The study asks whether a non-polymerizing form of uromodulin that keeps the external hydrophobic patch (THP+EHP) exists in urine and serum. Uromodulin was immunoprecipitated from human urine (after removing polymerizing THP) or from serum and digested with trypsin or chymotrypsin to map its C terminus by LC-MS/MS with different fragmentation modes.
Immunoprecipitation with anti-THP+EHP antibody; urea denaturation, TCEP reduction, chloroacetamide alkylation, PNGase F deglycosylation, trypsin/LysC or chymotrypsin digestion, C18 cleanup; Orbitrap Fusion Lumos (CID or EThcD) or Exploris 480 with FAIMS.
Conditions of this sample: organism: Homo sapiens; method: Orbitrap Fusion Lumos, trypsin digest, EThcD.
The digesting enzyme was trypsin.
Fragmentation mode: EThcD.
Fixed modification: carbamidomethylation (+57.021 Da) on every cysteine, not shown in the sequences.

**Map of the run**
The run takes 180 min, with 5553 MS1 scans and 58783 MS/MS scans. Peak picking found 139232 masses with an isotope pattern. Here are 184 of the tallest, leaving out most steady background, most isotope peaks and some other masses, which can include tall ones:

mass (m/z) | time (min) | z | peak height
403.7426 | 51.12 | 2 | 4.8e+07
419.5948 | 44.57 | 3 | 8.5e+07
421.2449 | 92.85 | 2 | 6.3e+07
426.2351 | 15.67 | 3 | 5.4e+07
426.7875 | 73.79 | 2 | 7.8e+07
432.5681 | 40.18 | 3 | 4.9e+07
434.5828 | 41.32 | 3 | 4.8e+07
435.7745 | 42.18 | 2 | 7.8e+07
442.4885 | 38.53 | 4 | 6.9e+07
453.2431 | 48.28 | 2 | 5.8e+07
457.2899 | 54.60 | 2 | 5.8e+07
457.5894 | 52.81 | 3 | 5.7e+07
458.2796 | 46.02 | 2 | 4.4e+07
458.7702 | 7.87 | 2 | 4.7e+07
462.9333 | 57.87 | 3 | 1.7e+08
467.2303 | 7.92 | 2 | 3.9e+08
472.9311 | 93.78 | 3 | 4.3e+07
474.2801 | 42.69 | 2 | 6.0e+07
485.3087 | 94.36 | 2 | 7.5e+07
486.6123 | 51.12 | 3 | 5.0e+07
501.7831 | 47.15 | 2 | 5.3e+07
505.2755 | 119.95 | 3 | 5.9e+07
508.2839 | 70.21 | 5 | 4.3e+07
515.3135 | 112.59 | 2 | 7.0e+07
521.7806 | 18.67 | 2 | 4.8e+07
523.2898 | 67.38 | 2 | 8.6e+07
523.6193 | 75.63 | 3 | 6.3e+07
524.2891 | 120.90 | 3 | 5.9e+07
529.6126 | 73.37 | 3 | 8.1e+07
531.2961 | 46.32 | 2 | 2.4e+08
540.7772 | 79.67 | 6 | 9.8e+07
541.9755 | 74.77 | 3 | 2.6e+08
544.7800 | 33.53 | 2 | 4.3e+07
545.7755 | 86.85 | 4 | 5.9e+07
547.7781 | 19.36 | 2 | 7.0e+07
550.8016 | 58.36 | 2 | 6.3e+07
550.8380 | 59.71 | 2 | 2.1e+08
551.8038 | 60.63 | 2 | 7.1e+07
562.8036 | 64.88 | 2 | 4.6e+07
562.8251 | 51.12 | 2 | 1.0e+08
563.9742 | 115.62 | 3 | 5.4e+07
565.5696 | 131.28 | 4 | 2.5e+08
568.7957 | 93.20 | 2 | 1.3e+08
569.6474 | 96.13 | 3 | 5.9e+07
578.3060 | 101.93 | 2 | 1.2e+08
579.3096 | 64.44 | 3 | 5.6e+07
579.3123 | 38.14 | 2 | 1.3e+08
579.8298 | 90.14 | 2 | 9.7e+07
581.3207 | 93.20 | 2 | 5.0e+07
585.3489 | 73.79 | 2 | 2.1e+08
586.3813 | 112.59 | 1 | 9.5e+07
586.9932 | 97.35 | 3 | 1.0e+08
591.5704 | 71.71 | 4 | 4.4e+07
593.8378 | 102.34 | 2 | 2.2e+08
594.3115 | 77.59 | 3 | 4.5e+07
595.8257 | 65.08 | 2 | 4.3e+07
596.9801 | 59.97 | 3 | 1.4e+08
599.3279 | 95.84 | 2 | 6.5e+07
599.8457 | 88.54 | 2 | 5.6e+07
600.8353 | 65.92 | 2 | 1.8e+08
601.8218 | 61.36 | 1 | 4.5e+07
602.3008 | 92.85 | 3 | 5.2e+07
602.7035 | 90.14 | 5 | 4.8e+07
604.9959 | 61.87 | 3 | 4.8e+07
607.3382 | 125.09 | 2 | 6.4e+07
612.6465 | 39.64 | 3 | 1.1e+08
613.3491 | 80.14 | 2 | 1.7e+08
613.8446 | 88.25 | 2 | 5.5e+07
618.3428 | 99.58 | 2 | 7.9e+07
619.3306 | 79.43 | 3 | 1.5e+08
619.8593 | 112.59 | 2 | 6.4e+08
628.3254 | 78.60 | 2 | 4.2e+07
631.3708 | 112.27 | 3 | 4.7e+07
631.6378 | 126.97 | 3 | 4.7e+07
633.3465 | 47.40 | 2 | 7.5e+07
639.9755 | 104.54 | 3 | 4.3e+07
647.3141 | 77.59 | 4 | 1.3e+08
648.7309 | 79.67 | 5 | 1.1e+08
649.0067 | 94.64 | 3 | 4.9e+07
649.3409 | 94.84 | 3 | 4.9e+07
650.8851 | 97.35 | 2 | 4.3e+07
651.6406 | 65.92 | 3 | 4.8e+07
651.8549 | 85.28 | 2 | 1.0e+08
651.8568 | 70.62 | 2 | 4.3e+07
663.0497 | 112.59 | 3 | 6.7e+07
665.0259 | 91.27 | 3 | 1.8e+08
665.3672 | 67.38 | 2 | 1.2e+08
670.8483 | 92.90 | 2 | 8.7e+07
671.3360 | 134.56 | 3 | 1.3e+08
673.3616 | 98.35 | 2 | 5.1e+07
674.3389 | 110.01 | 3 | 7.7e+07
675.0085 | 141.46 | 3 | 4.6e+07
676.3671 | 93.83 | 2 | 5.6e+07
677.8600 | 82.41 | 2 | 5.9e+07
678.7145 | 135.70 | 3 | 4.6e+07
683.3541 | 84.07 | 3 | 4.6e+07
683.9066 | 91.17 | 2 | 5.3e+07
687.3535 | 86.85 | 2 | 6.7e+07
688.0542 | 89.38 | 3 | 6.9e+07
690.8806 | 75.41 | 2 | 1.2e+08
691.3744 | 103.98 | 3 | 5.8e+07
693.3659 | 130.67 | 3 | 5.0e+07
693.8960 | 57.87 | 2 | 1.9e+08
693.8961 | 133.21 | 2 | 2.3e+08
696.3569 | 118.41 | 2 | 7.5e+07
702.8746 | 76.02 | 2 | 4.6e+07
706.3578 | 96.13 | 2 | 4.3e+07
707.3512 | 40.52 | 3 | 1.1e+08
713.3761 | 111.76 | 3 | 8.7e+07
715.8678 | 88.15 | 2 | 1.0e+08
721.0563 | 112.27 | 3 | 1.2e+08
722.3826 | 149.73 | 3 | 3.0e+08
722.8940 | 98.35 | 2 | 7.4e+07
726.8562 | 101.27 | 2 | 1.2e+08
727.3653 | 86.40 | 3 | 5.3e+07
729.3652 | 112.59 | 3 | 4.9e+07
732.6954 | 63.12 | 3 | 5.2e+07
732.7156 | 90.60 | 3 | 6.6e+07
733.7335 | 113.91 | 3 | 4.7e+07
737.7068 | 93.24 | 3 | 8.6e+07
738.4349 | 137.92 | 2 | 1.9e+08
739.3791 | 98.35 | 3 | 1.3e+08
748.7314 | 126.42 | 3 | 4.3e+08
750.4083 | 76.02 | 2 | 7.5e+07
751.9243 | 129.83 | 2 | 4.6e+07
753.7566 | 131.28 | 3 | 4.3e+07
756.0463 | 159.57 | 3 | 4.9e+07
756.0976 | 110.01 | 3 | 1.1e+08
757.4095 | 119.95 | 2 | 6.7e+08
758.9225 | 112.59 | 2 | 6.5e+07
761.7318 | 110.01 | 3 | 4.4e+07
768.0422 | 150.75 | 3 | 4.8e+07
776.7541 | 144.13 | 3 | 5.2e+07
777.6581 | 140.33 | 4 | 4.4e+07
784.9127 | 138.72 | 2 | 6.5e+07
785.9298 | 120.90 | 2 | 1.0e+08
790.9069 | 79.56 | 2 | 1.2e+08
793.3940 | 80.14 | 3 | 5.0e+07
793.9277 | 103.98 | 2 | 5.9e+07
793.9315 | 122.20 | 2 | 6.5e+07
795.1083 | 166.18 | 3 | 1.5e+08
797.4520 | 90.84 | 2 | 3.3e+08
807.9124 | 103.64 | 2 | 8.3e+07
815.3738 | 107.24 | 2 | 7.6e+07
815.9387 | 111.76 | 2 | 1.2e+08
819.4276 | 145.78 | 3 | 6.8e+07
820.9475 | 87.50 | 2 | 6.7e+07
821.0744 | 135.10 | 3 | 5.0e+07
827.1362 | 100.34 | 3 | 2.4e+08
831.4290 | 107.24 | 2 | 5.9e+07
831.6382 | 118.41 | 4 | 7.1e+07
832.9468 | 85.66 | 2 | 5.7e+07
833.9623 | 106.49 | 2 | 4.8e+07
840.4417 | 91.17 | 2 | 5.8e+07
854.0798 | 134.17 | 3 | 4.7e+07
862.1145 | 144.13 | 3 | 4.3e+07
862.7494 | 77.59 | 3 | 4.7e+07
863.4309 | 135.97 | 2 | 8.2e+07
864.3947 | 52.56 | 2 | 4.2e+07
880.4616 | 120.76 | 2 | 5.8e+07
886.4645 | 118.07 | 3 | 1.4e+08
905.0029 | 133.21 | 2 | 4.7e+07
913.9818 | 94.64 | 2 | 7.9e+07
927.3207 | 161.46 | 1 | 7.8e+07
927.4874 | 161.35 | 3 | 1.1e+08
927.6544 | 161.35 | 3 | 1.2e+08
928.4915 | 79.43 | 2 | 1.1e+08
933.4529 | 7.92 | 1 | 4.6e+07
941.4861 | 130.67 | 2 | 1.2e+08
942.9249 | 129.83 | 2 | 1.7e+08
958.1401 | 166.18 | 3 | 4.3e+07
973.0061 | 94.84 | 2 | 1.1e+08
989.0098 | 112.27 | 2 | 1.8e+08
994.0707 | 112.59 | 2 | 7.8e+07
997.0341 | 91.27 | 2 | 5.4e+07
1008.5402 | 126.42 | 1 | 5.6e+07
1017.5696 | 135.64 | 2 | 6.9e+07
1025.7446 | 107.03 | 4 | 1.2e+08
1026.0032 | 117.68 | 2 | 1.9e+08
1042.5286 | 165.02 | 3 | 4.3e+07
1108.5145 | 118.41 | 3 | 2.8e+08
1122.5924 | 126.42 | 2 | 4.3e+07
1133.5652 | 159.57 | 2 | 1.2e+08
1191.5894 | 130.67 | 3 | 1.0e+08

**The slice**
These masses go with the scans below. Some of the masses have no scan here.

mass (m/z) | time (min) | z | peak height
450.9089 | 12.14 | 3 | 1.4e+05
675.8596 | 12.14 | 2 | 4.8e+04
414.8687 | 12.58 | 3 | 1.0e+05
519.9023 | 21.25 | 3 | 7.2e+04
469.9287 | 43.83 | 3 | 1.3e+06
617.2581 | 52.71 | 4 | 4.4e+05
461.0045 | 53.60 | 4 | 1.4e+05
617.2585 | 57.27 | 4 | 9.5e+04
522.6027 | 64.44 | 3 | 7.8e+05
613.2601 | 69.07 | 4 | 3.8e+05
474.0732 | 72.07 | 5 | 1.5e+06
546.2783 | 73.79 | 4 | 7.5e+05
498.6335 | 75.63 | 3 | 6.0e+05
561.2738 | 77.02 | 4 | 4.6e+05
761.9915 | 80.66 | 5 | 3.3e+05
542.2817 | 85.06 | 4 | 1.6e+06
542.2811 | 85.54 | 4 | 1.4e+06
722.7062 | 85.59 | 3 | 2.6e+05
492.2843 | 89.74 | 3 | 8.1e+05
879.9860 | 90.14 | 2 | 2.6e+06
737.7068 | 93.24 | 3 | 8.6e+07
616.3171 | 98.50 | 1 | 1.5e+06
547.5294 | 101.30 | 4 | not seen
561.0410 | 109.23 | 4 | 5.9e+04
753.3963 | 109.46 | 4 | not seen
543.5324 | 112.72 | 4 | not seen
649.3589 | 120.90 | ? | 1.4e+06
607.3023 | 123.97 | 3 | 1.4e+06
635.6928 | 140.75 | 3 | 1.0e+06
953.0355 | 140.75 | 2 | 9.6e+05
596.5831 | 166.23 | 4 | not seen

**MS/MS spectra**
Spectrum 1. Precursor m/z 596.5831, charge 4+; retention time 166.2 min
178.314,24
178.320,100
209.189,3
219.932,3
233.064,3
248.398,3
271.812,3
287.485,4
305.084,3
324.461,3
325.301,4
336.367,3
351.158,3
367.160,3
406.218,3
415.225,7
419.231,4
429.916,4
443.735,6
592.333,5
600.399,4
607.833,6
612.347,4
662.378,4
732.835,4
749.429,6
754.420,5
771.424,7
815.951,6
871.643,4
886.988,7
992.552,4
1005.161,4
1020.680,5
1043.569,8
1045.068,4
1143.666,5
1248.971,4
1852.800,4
Proposed sequence: SALQAASSIGGLILTTEAAIAEAPK (confidence 0.60)
Fragment matches: 607.833 y12++; 612.347 z6; 749.429 y15++; 754.420 z8; 992.552 y21++

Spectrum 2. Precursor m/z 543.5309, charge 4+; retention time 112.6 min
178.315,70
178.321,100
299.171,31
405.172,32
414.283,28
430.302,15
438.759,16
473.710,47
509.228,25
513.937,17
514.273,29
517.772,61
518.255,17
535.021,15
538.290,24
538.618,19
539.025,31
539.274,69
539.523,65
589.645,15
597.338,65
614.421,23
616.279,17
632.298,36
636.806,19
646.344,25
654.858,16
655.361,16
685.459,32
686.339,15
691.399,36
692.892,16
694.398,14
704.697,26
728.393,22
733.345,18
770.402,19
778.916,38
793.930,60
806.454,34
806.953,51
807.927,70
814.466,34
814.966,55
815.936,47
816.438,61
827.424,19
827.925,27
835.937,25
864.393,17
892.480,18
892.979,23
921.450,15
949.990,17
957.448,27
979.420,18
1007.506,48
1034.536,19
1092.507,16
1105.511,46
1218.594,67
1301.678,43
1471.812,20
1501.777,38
Proposed sequence: LKKPMNFGFLDFTNLDDR (confidence 0.99)
Fragment matches: 405.172 y3; 438.759 c7++; 513.937 b13+++; 514.273 b13+++ isotope; 518.255 y4; 539.025 p-H2O++++; 539.274 p-NH3++++; 539.523 p-NH3++++ isotope; 589.645 b15+++; 616.279 z5; 632.298 y5; 646.344 b11++; 654.858 c11++; 655.361 c11++ isotope; 694.398 b6-H2O; 728.393 c12++; 733.345 y6; 770.402 b13++; 778.916 c13++; 827.424 b14++; 827.925 b14++ isotope; 835.937 c14++; 864.393 z7; 892.480 c15++; 892.979 c15++ isotope; 949.990 c16++; 957.448 z16++; 979.420 z8; 1007.506 c17++; 1092.507 z9

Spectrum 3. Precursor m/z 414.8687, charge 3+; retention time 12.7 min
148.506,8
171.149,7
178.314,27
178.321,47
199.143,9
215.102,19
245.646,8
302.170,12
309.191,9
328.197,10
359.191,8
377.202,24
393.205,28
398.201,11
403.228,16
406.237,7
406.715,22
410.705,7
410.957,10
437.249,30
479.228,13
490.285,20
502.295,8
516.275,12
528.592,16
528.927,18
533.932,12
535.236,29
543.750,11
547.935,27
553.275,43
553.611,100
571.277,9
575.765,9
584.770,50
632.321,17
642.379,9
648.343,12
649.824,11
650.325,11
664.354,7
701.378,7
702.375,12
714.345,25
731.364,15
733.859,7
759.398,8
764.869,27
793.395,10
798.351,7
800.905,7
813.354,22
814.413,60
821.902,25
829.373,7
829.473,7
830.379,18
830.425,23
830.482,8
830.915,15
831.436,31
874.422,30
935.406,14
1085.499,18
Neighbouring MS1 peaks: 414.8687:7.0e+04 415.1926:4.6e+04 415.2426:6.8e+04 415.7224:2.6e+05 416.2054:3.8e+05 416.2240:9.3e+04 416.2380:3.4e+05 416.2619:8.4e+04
Proposed sequence: YKHFAEYER (confidence 0.50)
Fragment matches: 309.191 c2; 664.354 c5; 793.395 c6; 798.351 z6; 935.406 z7; 1085.499 c8

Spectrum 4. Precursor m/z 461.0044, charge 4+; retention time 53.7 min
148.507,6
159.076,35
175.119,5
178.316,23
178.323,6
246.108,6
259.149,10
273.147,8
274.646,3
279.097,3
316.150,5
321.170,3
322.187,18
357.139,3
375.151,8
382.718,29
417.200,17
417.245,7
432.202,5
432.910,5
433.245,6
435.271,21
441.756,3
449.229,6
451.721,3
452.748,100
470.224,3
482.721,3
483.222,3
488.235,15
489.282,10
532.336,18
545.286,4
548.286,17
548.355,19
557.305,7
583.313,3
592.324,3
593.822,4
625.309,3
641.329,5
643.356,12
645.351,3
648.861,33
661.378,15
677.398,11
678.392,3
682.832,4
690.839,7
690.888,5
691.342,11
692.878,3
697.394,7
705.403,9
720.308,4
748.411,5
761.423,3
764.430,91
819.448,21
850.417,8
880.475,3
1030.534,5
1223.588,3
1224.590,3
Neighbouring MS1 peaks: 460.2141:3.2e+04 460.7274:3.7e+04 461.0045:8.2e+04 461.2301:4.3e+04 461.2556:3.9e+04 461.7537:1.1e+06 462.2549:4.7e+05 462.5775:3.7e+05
Proposed sequence: RM[Oxidation]QLPEELRVEVTPK (confidence 0.99)
Fragment matches: 273.147 b4++; 321.170 c2; 432.202 b3; 432.910 y11+++; 433.245 y11+++ isotope; 449.229 c3; 545.286 b4; 557.305 z5; 592.324 z10++; 593.822 c9++; 625.309 b5-NH3; 643.356 c10++; 648.861 y11++; 697.394 z12++; 705.403 y12++; 761.423 z13++; 1030.534 c8
Another precursor seems to contribute: SASELIFR, charge 2, m/z 461.75; its peaks: 159.076 b2; 175.119 y1; 246.108 b3; 322.187 y2; 375.151 b4; 435.271 y3; 488.235 b5; 548.355 y4; 677.398 y5; 764.430 y6

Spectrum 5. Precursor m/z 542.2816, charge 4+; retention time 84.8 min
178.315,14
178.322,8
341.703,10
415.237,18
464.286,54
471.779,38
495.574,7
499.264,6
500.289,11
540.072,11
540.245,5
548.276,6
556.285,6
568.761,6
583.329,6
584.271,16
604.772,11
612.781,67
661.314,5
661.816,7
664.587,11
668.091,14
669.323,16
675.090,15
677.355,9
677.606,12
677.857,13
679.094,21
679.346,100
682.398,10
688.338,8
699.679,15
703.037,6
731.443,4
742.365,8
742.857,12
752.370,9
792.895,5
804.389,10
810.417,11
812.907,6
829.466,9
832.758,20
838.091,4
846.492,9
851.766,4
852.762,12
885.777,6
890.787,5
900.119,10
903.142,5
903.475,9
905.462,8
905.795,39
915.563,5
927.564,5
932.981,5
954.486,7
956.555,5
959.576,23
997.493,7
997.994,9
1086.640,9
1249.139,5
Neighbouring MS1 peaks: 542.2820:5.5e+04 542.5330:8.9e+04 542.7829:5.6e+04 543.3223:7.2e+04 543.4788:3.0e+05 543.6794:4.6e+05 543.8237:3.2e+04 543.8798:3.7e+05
Proposed sequence: RNQAIVFLGWEPHPMNTR (confidence 0.90)
Fragment matches: 341.703 b6++; 415.237 b7++; 471.779 b8++; 495.574 y12+++; 500.289 b9++; 583.329 b5; 584.271 y9++; 604.772 z10++; 612.781 y10++; 661.314 z11++; 661.816 z11++ isotope; 669.323 y11++; 682.398 b6; 742.857 y12++; 829.466 b7; 846.492 c7; 954.486 c16++; 959.576 c8; 997.493 z17++; 997.994 z17++ isotope

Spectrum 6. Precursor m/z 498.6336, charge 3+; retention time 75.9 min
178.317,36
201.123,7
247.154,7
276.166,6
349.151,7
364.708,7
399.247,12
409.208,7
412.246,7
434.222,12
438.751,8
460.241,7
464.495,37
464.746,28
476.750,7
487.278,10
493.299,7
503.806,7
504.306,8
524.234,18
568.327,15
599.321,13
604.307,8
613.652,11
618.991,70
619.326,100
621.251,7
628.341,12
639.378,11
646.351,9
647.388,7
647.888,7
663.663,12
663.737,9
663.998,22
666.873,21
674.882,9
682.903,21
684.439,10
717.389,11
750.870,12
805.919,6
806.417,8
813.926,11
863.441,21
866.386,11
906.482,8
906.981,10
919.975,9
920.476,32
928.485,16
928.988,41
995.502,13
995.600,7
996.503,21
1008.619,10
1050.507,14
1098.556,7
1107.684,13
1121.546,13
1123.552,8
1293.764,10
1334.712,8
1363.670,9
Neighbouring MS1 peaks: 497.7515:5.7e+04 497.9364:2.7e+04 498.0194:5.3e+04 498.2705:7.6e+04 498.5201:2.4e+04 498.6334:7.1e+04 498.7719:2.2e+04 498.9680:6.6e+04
Proposed sequence: LSAPLKGVPQVWAK (confidence 0.90)
Fragment matches: 201.123 b2; 364.708 y6++; 487.278 z4; 639.378 z12++; 647.388 y12++; 647.888 y12++ isotope; 682.903 c13++; 684.439 c7; 1008.619 c10; 1107.684 c11; 1293.764 y12

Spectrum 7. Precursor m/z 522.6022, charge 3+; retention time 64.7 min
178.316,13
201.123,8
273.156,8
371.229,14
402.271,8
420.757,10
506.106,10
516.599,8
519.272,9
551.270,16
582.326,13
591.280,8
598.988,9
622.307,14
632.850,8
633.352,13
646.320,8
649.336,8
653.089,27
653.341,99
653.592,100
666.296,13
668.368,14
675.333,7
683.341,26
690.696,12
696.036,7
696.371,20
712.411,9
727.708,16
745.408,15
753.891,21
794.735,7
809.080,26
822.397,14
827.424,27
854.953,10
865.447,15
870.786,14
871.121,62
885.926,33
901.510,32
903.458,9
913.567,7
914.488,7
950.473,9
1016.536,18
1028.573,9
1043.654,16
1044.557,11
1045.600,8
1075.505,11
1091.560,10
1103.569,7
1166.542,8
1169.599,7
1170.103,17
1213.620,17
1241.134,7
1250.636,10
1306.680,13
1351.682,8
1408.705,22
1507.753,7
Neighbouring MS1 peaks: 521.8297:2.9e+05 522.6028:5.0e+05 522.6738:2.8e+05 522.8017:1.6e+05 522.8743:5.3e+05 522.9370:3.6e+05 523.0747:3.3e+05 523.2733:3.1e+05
Proposed sequence: VTAIDLDRDSFTGR (confidence 0.99)
Fragment matches: 201.123 b2; 402.271 c4; 516.599 p-H2O+++; 551.270 z5; 591.280 y10++; 666.296 z6; 675.333 z12++; 683.341 y12++; 745.408 c7; 822.397 z7; 901.510 c8; 1016.536 c9; 1103.569 c10; 1166.542 z10+H; 1250.636 c11; 1351.682 c12; 1408.705 c13

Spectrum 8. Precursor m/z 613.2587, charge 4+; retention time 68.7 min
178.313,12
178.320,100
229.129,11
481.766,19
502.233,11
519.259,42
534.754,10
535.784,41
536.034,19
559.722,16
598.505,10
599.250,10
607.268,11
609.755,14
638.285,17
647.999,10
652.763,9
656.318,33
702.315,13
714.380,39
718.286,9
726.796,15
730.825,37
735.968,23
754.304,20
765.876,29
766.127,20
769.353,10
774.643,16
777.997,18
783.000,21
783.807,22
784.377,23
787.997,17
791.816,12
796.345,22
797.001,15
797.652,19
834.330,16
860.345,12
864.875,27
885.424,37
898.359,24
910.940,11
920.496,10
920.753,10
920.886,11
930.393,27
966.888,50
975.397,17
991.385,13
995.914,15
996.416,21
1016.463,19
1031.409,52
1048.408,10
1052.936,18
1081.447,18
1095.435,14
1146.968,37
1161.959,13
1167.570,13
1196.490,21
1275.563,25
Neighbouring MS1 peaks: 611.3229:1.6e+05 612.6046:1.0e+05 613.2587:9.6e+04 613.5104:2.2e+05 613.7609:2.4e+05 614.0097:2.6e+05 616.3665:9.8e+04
Proposed sequence: LMQEHQTMMQQGMHMMNGMR (confidence 0.99)
Fragment matches: 502.233 b4; 519.259 c4; 638.285 c10++; 652.763 z11++; 656.318 c5; 702.315 c11++; 718.286 z12++; 730.825 c12++; 735.968 y18+++; 783.807 z13++; 784.377 c6; 791.816 y13++; 796.345 c13++; 834.330 z14++; 860.345 z7; 864.875 c14++; 885.424 c7; 898.359 z15++; 930.393 c15++; 966.888 z16++; 991.385 z8; 995.914 c16++; 996.416 c16++ isotope; 1016.463 c8; 1031.409 z17++; 1048.408 z9; 1052.936 c17++; 1081.447 c18++; 1095.435 z18++; 1146.968 c19++; 1275.563 c10

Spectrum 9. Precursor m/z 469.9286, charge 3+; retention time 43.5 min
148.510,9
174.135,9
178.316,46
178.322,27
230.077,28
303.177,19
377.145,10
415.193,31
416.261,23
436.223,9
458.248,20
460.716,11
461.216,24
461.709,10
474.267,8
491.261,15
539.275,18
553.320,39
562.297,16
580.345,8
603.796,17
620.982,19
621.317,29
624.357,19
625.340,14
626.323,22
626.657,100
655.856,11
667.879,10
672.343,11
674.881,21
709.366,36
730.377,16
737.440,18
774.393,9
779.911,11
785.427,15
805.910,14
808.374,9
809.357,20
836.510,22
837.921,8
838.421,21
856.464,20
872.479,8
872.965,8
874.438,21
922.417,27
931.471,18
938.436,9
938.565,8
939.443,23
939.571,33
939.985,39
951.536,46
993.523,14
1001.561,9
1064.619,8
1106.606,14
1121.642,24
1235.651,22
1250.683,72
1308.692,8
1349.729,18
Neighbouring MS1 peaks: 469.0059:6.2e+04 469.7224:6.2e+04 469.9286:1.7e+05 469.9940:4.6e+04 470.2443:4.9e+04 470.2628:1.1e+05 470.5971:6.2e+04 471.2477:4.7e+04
Proposed sequence: RELHALVDLGER (confidence 0.99)
Fragment matches: 174.135 c1; 303.177 c2; 416.261 c3; 458.248 z4; 474.267 y4; 553.320 c4; 624.357 c5; 672.343 z6; 737.440 c6; 785.427 z7; 836.510 c7; 856.464 z8; 872.479 y8; 951.536 c8; 993.523 z9; 1064.619 c9; 1106.606 z10; 1121.642 c10; 1235.651 z11; 1250.683 c11

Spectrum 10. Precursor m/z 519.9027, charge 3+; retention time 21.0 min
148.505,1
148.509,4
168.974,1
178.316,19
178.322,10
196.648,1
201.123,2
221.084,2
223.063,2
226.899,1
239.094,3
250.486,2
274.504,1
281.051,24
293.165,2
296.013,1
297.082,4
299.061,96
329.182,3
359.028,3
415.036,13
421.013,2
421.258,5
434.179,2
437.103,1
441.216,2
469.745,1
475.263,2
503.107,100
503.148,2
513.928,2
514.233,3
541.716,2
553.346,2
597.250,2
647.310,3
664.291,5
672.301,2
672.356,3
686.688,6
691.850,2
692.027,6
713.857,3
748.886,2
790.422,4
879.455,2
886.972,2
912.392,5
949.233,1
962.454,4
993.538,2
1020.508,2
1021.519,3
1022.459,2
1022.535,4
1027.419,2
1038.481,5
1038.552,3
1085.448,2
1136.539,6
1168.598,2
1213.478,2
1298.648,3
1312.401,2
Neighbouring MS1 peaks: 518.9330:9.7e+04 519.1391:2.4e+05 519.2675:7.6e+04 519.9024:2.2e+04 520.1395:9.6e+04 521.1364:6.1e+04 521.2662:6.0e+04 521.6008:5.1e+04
Proposed sequence: VDSYDDSLDGEKSK (confidence 0.90)
Fragment matches: 475.263 z4; 597.250 c5; 647.310 z6; 664.291 z12++; 672.301 y12++; 912.392 c8; 962.454 z9; 1027.419 c9; 1213.478 c11

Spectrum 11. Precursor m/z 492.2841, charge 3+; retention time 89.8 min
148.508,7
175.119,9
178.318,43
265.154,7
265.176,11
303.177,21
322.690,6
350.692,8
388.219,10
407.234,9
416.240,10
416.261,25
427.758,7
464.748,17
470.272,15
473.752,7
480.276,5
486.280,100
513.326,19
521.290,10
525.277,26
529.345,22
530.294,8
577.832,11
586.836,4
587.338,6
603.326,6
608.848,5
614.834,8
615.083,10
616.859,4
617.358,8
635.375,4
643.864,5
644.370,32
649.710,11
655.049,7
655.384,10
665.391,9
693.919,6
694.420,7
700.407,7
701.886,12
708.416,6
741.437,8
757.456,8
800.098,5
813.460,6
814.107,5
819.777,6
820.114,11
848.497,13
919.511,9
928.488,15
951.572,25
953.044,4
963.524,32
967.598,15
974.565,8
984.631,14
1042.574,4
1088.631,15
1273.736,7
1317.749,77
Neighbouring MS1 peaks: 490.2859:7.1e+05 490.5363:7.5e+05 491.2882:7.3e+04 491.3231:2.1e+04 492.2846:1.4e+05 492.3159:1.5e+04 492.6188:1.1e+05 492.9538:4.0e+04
Proposed sequence: ELQHLPLDLIQR (confidence 0.50); alternatively ELQHLPLDLLQR (confidence 0.50)
The sequence fits with Ile and with Leu.
Fragment matches for the first candidate: 175.119 y1; 265.176 y4++; 303.177 y2; 322.690 y5++; 350.692 b6-H2O++; 388.219 c3; 407.234 b7-H2O++; 416.240 b7++; 416.261 y3; 427.758 y7++; 464.748 b8-H2O++; 473.752 b8++; 486.280 p-H2O+++; 513.326 z4; 521.290 b9-H2O++; 525.277 c4; 529.345 y4; 530.294 b9++; 577.832 b10-H2O++; 586.836 b10++; 587.338 b10++ isotope; 603.326 b5-H2O; 608.848 z10++; 616.859 y10++; 644.370 y5; 665.391 z11++; 741.437 z6; 757.456 y6; 813.460 b7-H2O; 848.497 c7; 928.488 b8-H2O; 951.572 z8; 963.524 c8; 967.598 y8; 1088.631 z9; 1317.749 c11

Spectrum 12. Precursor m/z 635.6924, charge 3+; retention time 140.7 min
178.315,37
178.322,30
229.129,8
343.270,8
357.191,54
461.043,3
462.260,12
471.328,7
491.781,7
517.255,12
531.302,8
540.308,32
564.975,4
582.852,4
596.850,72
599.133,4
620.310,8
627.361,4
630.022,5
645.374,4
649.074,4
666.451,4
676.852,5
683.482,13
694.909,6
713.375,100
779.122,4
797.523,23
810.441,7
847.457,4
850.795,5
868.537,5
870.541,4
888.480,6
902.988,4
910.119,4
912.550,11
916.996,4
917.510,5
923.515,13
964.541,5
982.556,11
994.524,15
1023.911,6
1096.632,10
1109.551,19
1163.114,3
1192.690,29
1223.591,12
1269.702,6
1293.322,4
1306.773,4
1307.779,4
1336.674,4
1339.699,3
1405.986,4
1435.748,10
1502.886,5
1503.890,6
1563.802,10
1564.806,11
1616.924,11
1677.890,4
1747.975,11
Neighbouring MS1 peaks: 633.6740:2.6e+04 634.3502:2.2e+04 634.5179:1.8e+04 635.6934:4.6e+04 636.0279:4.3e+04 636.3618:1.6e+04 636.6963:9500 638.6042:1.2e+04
Proposed sequence: LVLQVLNDSPLPVPNMR (confidence 0.99)
Fragment matches: 343.270 c3; 357.191 y6++; 462.260 y8++; 471.328 c4; 517.255 y4; 564.975 y15+++; 620.310 y11++; 630.022 p-NH3+++; 666.451 b6; 676.852 y12++; 683.482 c6; 713.375 y6; 797.523 c7; 810.441 z7; 888.480 z16++; 912.550 c8; 923.515 y8; 964.541 b9-H2O; 982.556 b9; 994.524 z9; 1096.632 c10; 1109.551 z10; 1192.690 b11; 1223.591 z11; 1306.773 c12; 1307.779 c12 isotope; 1336.674 z12; 1435.748 z13; 1502.886 c14; 1503.890 c14 isotope; 1563.802 z14; 1564.806 z14+H; 1616.924 c15; 1677.890 z15+H; 1747.975 c16

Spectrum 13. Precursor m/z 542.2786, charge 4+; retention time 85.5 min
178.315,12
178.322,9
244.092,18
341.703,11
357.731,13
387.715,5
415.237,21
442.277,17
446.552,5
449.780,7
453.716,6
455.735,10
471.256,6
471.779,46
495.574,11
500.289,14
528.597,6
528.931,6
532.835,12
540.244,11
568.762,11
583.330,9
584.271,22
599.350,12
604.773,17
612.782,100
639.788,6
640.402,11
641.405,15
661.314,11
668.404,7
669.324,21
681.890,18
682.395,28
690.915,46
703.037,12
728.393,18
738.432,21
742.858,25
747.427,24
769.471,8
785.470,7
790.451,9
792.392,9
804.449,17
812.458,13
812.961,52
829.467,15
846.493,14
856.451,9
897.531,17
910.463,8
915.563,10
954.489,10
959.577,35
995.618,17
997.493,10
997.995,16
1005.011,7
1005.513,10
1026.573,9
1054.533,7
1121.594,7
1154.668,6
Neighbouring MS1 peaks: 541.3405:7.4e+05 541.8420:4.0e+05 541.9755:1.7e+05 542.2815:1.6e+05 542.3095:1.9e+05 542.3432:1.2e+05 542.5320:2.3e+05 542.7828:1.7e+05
Same precursor as scan 5. Shared peaks include that scan's y9++, y10++, y11++, y12++, y12+++, z10++, z11++ and z17++.
Proposed sequence: RNQAIVFLGWEPHPMNTR (confidence 0.90)
Fragment matches: 341.703 b6++; 415.237 b7++; 446.552 y11+++; 471.779 b8++; 495.574 y12+++; 500.289 b9++; 528.597 y13+++; 528.931 y13+++ isotope; 583.330 b5; 584.271 y9++; 599.350 c5-H; 604.773 z10++; 612.782 y10++; 661.314 z11++; 669.324 y11++; 682.395 b6; 742.858 y12++; 792.392 y13++; 829.467 b7; 846.493 c7; 954.489 c16++; 959.577 c8; 997.493 z17++; 997.995 z17++ isotope; 1005.011 c17++; 1005.513 c17++ isotope

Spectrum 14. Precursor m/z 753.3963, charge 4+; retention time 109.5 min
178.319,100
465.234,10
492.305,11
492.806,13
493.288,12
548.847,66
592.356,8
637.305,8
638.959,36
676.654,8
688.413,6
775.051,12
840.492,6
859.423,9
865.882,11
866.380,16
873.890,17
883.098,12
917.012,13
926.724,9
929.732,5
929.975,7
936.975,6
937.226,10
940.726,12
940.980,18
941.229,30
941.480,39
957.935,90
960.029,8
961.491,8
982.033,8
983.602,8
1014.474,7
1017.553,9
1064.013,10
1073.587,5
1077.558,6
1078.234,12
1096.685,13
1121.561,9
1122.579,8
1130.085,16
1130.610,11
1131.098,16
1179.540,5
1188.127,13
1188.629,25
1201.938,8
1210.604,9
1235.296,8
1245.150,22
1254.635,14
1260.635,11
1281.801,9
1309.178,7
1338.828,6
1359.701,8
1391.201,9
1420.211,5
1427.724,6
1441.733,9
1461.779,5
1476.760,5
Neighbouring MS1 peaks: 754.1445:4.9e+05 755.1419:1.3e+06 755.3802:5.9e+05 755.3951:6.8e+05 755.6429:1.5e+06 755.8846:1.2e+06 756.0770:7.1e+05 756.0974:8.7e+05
Proposed sequence: RGYVVLPVVIPAGMEPHEALNDNQTYK (confidence 0.99)
Fragment matches: 492.305 b9++; 492.806 b9++ isotope; 493.288 c4; 548.847 b10++; 592.356 c5; 637.305 z5; 638.959 y17+++; 676.654 y18+++; 688.413 b6; 775.051 y21+++; 865.882 z15++; 866.380 z7; 873.890 y15++; 917.012 c17++; 957.935 y17++; 983.602 b9; 1014.474 y18++; 1064.013 y19++; 1073.587 c20++; 1096.685 b10; 1130.610 c21++; 1179.540 z10; 1188.127 c22++; 1188.629 c22++ isotope; 1210.604 z22++; 1245.150 c23++; 1281.801 c12; 1309.178 c24++; 1338.828 c13; 1359.701 c25++; 1391.201 z25++; 1427.724 y26++

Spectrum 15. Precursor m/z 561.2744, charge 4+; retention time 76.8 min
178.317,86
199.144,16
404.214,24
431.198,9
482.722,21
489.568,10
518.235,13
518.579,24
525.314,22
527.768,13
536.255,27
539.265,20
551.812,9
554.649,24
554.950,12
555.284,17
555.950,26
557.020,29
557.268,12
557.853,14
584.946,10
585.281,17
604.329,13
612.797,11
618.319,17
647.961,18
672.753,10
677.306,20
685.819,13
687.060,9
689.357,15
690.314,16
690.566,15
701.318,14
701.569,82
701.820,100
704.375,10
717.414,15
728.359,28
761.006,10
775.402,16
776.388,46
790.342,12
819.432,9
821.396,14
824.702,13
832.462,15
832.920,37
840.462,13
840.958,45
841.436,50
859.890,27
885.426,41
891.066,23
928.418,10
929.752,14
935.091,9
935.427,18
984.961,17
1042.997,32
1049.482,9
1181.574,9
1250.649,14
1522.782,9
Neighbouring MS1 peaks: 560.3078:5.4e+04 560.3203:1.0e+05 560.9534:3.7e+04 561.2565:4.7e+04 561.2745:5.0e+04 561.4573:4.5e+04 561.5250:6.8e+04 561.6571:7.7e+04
Proposed sequence: KELHDWIDDSNLSAQDISR (confidence 0.99)
Fragment matches: 489.568 b12+++; 518.579 b13+++; 525.314 c4; 527.768 c8++; 557.020 p-NH3++++; 557.268 p-NH3++++ isotope; 584.946 b15+++; 585.281 c9++; 618.319 y5; 677.306 b11++; 685.819 c11++; 689.357 y6; 776.388 y7; 821.396 c14++; 859.890 z15++; 885.426 c15++; 928.418 z16++; 984.961 z17++; 1042.997 c18++; 1049.482 z18++

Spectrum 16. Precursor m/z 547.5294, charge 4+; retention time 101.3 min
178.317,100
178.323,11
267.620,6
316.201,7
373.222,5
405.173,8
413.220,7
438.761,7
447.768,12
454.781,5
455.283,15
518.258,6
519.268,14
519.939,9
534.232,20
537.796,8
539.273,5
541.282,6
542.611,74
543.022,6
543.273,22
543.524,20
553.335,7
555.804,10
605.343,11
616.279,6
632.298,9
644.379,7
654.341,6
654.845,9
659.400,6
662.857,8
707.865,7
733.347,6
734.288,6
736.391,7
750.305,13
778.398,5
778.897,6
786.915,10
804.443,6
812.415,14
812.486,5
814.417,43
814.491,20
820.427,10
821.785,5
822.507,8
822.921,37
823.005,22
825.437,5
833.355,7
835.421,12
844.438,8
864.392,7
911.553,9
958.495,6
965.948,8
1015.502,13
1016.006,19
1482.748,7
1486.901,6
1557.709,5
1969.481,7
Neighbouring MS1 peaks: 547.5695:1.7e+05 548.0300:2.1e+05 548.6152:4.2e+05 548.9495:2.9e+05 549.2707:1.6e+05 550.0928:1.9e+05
Against scan 2, this peptide measures about 15.99 Da heavier. The peaks in common include scan 2's y3, y4, y5, y6, z5 and z7. Shifted by that mass, divided by the ion's charge: that scan's b11++ to 654.341, b13++ to 778.398, b13+++ to 519.268, b14++ to 835.421, c11++ to 662.857.
Proposed sequence: LKKPM[Oxidation]NFGFLDFTNLDDR (confidence 0.99)
Fragment matches: 316.201 c5++; 373.222 c6++; 405.173 y3; 518.258 y4; 519.268 b13+++; 543.022 p-H2O++++; 543.273 p-NH3++++; 543.524 p-NH3++++ isotope; 605.343 c10++; 616.279 z5; 632.298 y5; 654.341 b11++; 662.857 c11++; 733.347 y6; 736.391 c12++; 778.398 b13++; 778.897 b13++ isotope; 786.915 c13++; 835.421 b14++; 864.392 z7; 1015.502 c17++; 1016.006 c17++ isotope; 1557.709 z13

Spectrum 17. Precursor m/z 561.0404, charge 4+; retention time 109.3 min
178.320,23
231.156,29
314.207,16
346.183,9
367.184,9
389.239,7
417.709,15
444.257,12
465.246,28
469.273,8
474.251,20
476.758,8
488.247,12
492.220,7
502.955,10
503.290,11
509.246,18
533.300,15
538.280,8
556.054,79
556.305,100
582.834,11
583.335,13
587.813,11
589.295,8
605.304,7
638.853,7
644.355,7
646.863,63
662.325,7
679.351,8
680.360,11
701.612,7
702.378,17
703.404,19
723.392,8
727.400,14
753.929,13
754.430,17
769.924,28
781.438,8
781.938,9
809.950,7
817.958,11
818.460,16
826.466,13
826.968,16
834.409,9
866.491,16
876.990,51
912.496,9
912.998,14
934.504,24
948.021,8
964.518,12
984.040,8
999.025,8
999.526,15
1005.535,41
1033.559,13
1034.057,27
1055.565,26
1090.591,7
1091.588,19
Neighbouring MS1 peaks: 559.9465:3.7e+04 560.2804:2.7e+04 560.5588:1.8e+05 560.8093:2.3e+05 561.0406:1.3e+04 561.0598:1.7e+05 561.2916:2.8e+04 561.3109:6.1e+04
Proposed sequence: no confident match
Several fragments fit a peptide of similar m/z: RGDYLGATIQVIPHITDEIK, charge 4, m/z 560.56; its peaks: 389.239 y3; 492.220 b4; 605.304 b5; 662.325 b6; 834.409 b8

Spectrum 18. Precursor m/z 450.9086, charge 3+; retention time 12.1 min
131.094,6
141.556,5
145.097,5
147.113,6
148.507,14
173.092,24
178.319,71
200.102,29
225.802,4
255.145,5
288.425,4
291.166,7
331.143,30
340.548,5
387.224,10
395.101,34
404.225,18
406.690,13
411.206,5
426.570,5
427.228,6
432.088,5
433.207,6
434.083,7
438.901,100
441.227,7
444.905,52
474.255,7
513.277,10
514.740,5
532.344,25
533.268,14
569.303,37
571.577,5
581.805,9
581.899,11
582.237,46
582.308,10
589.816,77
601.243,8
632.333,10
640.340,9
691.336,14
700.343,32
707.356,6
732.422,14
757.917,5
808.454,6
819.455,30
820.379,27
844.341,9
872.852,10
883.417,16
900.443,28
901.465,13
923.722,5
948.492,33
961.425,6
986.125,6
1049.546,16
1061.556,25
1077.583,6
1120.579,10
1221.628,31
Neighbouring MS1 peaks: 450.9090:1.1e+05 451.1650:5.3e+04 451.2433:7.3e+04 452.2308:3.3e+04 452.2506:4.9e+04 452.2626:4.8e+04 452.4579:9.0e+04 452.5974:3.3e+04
Proposed sequence: ATTLKEASETATK (confidence 0.99)
Fragment matches: 131.094 z1; 145.097 a2; 147.113 y1; 173.092 b2; 291.166 c3; 387.224 b4; 404.225 z4; 427.228 y12+++; 444.905 p-H2O+++; 532.344 c5; 533.268 z5; 581.805 z11++; 582.308 z11++ isotope; 589.816 y11++; 632.333 z12++; 640.340 y12++; 691.336 z7; 707.356 y7; 732.422 c7; 819.455 c8; 820.379 z8; 948.492 c9; 1049.546 c10; 1061.556 z10; 1077.583 y10; 1120.579 c11; 1221.628 c12

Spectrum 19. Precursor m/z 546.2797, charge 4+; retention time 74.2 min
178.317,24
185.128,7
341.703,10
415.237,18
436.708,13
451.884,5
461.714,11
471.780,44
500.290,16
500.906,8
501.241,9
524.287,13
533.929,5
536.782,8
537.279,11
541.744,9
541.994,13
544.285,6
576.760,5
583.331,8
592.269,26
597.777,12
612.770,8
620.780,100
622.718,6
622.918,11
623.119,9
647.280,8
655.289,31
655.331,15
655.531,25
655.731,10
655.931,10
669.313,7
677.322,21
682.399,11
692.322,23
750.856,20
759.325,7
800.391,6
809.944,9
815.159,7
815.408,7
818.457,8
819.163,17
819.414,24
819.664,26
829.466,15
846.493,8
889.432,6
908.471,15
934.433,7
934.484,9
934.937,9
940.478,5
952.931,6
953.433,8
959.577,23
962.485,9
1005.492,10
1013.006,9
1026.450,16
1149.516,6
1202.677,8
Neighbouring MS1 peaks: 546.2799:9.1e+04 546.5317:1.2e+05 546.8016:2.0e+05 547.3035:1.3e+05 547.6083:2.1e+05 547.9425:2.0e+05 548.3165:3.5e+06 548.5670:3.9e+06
Compared with scan 5, the neutral mass is about 15.99 Da heavier. The peaks in common include scan 5's b6, b6++, b7, b7++, b8++, b9++, c7 and c8. Shifted by that mass, divided by the ion's charge: that scan's c16++ to 962.485, y9++ to 592.269, y10++ to 620.780, y11++ to 677.322, y12++ to 750.856.
Proposed sequence: RNQAIVFLGWEPHPM[Oxidation]NTR (confidence 0.99)
Fragment matches: 185.128 int(AI); 341.703 b6++; 415.237 b7++; 451.884 y11+++; 471.780 b8++; 500.290 b9++; 500.906 y12+++; 501.241 y12+++ isotope; 533.929 y13+++; 583.331 b5; 592.269 y9++; 612.770 z10++; 620.780 y10++; 669.313 z11++; 677.322 y11++; 682.399 b6; 750.856 y12++; 800.391 y13++; 829.466 b7; 846.493 c7; 959.577 c8; 962.485 c16++; 1005.492 z17++; 1013.006 c17++; 1202.677 c10

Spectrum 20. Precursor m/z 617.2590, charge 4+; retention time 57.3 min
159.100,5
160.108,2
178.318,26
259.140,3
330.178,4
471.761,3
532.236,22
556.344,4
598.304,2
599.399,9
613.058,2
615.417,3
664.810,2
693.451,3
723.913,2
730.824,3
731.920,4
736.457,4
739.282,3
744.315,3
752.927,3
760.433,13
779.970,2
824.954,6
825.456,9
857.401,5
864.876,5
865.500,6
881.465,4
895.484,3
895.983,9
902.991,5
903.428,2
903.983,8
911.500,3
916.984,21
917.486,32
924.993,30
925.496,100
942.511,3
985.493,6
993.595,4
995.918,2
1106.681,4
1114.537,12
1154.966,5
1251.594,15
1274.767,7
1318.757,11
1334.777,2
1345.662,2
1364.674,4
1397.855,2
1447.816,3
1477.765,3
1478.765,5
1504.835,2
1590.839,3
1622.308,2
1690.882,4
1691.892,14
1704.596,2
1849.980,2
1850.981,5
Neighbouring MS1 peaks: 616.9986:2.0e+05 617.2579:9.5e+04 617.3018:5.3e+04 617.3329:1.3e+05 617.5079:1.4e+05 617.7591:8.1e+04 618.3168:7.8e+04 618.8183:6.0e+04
Proposed sequence: LMQEHQTMMQQGMHMMNGM[Oxidation]R (confidence 0.45); alternatively LMQEHQTMMQQGMHM[Oxidation]MNGMR (confidence 0.05); alternatively LMQEHQTMMQQGMHMM[Oxidation]NGMR (confidence 0.05)
The doubt is over which residue is modified.
Fragment matches for the first candidate: 159.100 z1; 730.824 c12++; 739.282 z6; 864.876 c14++; 995.918 c16++; 1154.966 c19++

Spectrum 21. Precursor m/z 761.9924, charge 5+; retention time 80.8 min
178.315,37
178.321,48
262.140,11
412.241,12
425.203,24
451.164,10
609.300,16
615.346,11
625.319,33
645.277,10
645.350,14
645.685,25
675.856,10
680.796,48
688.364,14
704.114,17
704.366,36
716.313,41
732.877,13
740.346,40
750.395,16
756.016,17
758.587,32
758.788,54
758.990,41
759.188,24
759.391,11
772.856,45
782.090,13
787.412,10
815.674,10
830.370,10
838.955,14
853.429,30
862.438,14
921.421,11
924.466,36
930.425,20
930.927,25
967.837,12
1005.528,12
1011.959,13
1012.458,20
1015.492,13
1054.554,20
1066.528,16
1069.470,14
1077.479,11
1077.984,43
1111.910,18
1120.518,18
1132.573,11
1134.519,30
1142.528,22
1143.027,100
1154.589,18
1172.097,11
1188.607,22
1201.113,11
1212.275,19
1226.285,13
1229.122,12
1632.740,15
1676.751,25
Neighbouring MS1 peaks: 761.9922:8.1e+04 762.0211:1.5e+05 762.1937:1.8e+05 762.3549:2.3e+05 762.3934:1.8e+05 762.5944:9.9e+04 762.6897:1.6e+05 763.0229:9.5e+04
Proposed sequence: RHTKPNPMSGVQGGIVEKEAPLDASNVAIFNGETNK (confidence 0.90)
Fragment matches: 412.241 c3; 645.277 y6-NH3; 645.350 c18+++; 645.685 c18+++ isotope; 675.856 c12++; 688.364 c19+++; 704.366 c13++; 732.877 c14++; 758.587 p-NH3^5; 758.788 p-NH3^5 isotope; 758.990 p-NH3^5 2nd isotope; 759.188 p-NH3^5 3rd isotope; 782.090 c22+++; 838.955 c16++; 862.438 z25+++; 967.837 c28+++; 1005.528 c29+++; 1054.554 c30+++; 1132.573 z33+++; 1154.589 c33+++; 1172.097 z22++; 1226.285 c35+++; 1229.122 z24++
Another precursor seems to contribute: LVANAEHEDM[Oxidation]YAAIDSLYDK, charge 3, m/z 762.02; its peaks: 262.140 y2; 425.203 y3; 625.319 y5; 740.346 y6; 853.429 y7; 924.466 y8

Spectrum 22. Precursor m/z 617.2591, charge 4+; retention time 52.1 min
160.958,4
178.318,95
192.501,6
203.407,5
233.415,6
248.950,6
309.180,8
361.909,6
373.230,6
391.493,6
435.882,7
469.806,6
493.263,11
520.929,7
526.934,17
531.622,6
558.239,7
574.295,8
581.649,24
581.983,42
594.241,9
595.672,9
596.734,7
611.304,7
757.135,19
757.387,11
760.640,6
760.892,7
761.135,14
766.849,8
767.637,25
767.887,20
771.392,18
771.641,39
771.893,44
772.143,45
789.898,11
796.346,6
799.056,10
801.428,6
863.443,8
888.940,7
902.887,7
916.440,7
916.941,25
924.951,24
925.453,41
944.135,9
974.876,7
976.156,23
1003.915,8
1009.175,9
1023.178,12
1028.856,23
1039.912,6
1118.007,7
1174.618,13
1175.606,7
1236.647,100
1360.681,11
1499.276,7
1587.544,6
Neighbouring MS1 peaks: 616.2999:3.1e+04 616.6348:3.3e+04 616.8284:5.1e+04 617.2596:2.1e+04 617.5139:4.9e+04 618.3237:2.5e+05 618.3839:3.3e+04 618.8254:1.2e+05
Proposed sequence: LMQEHQTMMQQGMHMM[Oxidation]NGMR (confidence 0.25); alternatively LMQEHQTMMQQGMHM[Oxidation]MNGMR (confidence 0.20); alternatively LMQEHQTMMQQGM[Oxidation]HMMNGMR (confidence 0.05)
The doubt is over which residue is modified.
Fragment matches for the first candidate: 596.734 z10++; 796.346 c13++; 974.876 z16++; 1003.915 c16++

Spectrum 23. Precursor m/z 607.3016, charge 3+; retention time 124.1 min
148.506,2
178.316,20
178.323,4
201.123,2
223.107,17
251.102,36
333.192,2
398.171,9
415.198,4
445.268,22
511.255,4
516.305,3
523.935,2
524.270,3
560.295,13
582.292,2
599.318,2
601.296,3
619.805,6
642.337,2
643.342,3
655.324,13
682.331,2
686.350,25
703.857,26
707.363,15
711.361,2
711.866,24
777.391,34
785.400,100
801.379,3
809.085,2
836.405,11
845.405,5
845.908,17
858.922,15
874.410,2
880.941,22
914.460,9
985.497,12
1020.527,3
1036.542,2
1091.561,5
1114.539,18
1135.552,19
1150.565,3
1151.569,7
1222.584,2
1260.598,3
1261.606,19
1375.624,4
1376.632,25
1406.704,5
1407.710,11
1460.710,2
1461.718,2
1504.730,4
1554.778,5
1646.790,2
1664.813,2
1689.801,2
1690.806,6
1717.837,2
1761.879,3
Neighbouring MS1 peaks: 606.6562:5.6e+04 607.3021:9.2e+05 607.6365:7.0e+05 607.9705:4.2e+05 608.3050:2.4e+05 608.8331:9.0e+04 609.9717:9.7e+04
Proposed sequence: SYFLASDIAEFDKWK (confidence 0.50); alternatively SYFIASDIAEFDKWK (confidence 0.50)
The sequence fits with Ile and with Leu.
Fragment matches for the first candidate: 223.107 a2; 251.102 b2; 333.192 y2; 398.171 b3; 415.198 c3; 445.268 z3; 511.255 b4; 523.935 y13+++; 524.270 y13+++ isotope; 560.295 z4; 582.292 b5; 599.318 c5; 601.296 p-H2O+++; 619.805 y10++; 655.324 y11++; 686.350 c6; 703.857 z12++; 707.363 z5; 711.866 y12++; 777.391 z13++; 785.400 y13++; 801.379 c7; 836.405 z6; 845.908 c14++; 858.922 z14++; 914.460 c8; 985.497 c9; 1020.527 z8; 1036.542 y8; 1114.539 c10; 1135.552 z9; 1151.569 y9; 1222.584 z10; 1260.598 c11-H; 1261.606 c11; 1375.624 c12-H; 1376.632 c12; 1406.704 z12; 1407.710 z12+H; 1504.730 c13; 1554.778 z13+H; 1689.801 c14-H; 1690.806 c14; 1717.837 z14+H

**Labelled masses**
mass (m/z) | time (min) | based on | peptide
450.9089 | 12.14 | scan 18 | ATTLKEASETATK
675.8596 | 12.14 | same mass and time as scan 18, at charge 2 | ATTLKEASETATK
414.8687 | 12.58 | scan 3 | YKHFAEYER (uncertain)
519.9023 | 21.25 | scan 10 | VDSYDDSLDGEKSK
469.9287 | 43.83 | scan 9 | RELHALVDLGER
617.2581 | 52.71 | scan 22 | LMQEHQTMMQQGMHMM[Oxidation]NGMR (only a guess)
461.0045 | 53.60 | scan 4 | RM[Oxidation]QLPEELRVEVTPK
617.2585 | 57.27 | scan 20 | LMQEHQTMMQQGMHMMNGM[Oxidation]R (only a guess)
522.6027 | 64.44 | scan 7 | VTAIDLDRDSFTGR
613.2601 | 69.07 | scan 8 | LMQEHQTMMQQGMHMMNGMR
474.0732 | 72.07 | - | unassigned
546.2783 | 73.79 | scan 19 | RNQAIVFLGWEPHPM[Oxidation]NTR
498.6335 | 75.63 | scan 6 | LSAPLKGVPQVWAK
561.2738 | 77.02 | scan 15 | KELHDWIDDSNLSAQDISR
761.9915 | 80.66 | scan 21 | RHTKPNPMSGVQGGIVEKEAPLDASNVAIFNGETNK
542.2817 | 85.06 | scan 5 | RNQAIVFLGWEPHPMNTR
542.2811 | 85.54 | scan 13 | RNQAIVFLGWEPHPMNTR
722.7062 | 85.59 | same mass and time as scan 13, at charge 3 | RNQAIVFLGWEPHPMNTR
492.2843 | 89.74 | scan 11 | ELQHLPLDLIQR (I or L uncertain)
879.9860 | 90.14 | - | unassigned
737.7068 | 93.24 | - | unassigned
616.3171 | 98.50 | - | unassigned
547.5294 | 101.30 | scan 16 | LKKPM[Oxidation]NFGFLDFTNLDDR
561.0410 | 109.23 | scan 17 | unassigned
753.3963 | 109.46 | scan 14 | RGYVVLPVVIPAGMEPHEALNDNQTYK
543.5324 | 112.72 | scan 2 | LKKPMNFGFLDFTNLDDR
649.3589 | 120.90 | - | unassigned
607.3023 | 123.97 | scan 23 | SYFLASDIAEFDKWK (I or L uncertain)
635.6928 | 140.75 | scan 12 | LVLQVLNDSPLPVPNMR
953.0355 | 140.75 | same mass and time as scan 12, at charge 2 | LVLQVLNDSPLPVPNMR
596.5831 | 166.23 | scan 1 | SALQAASSIGGLILTTEAAIAEAPK (uncertain)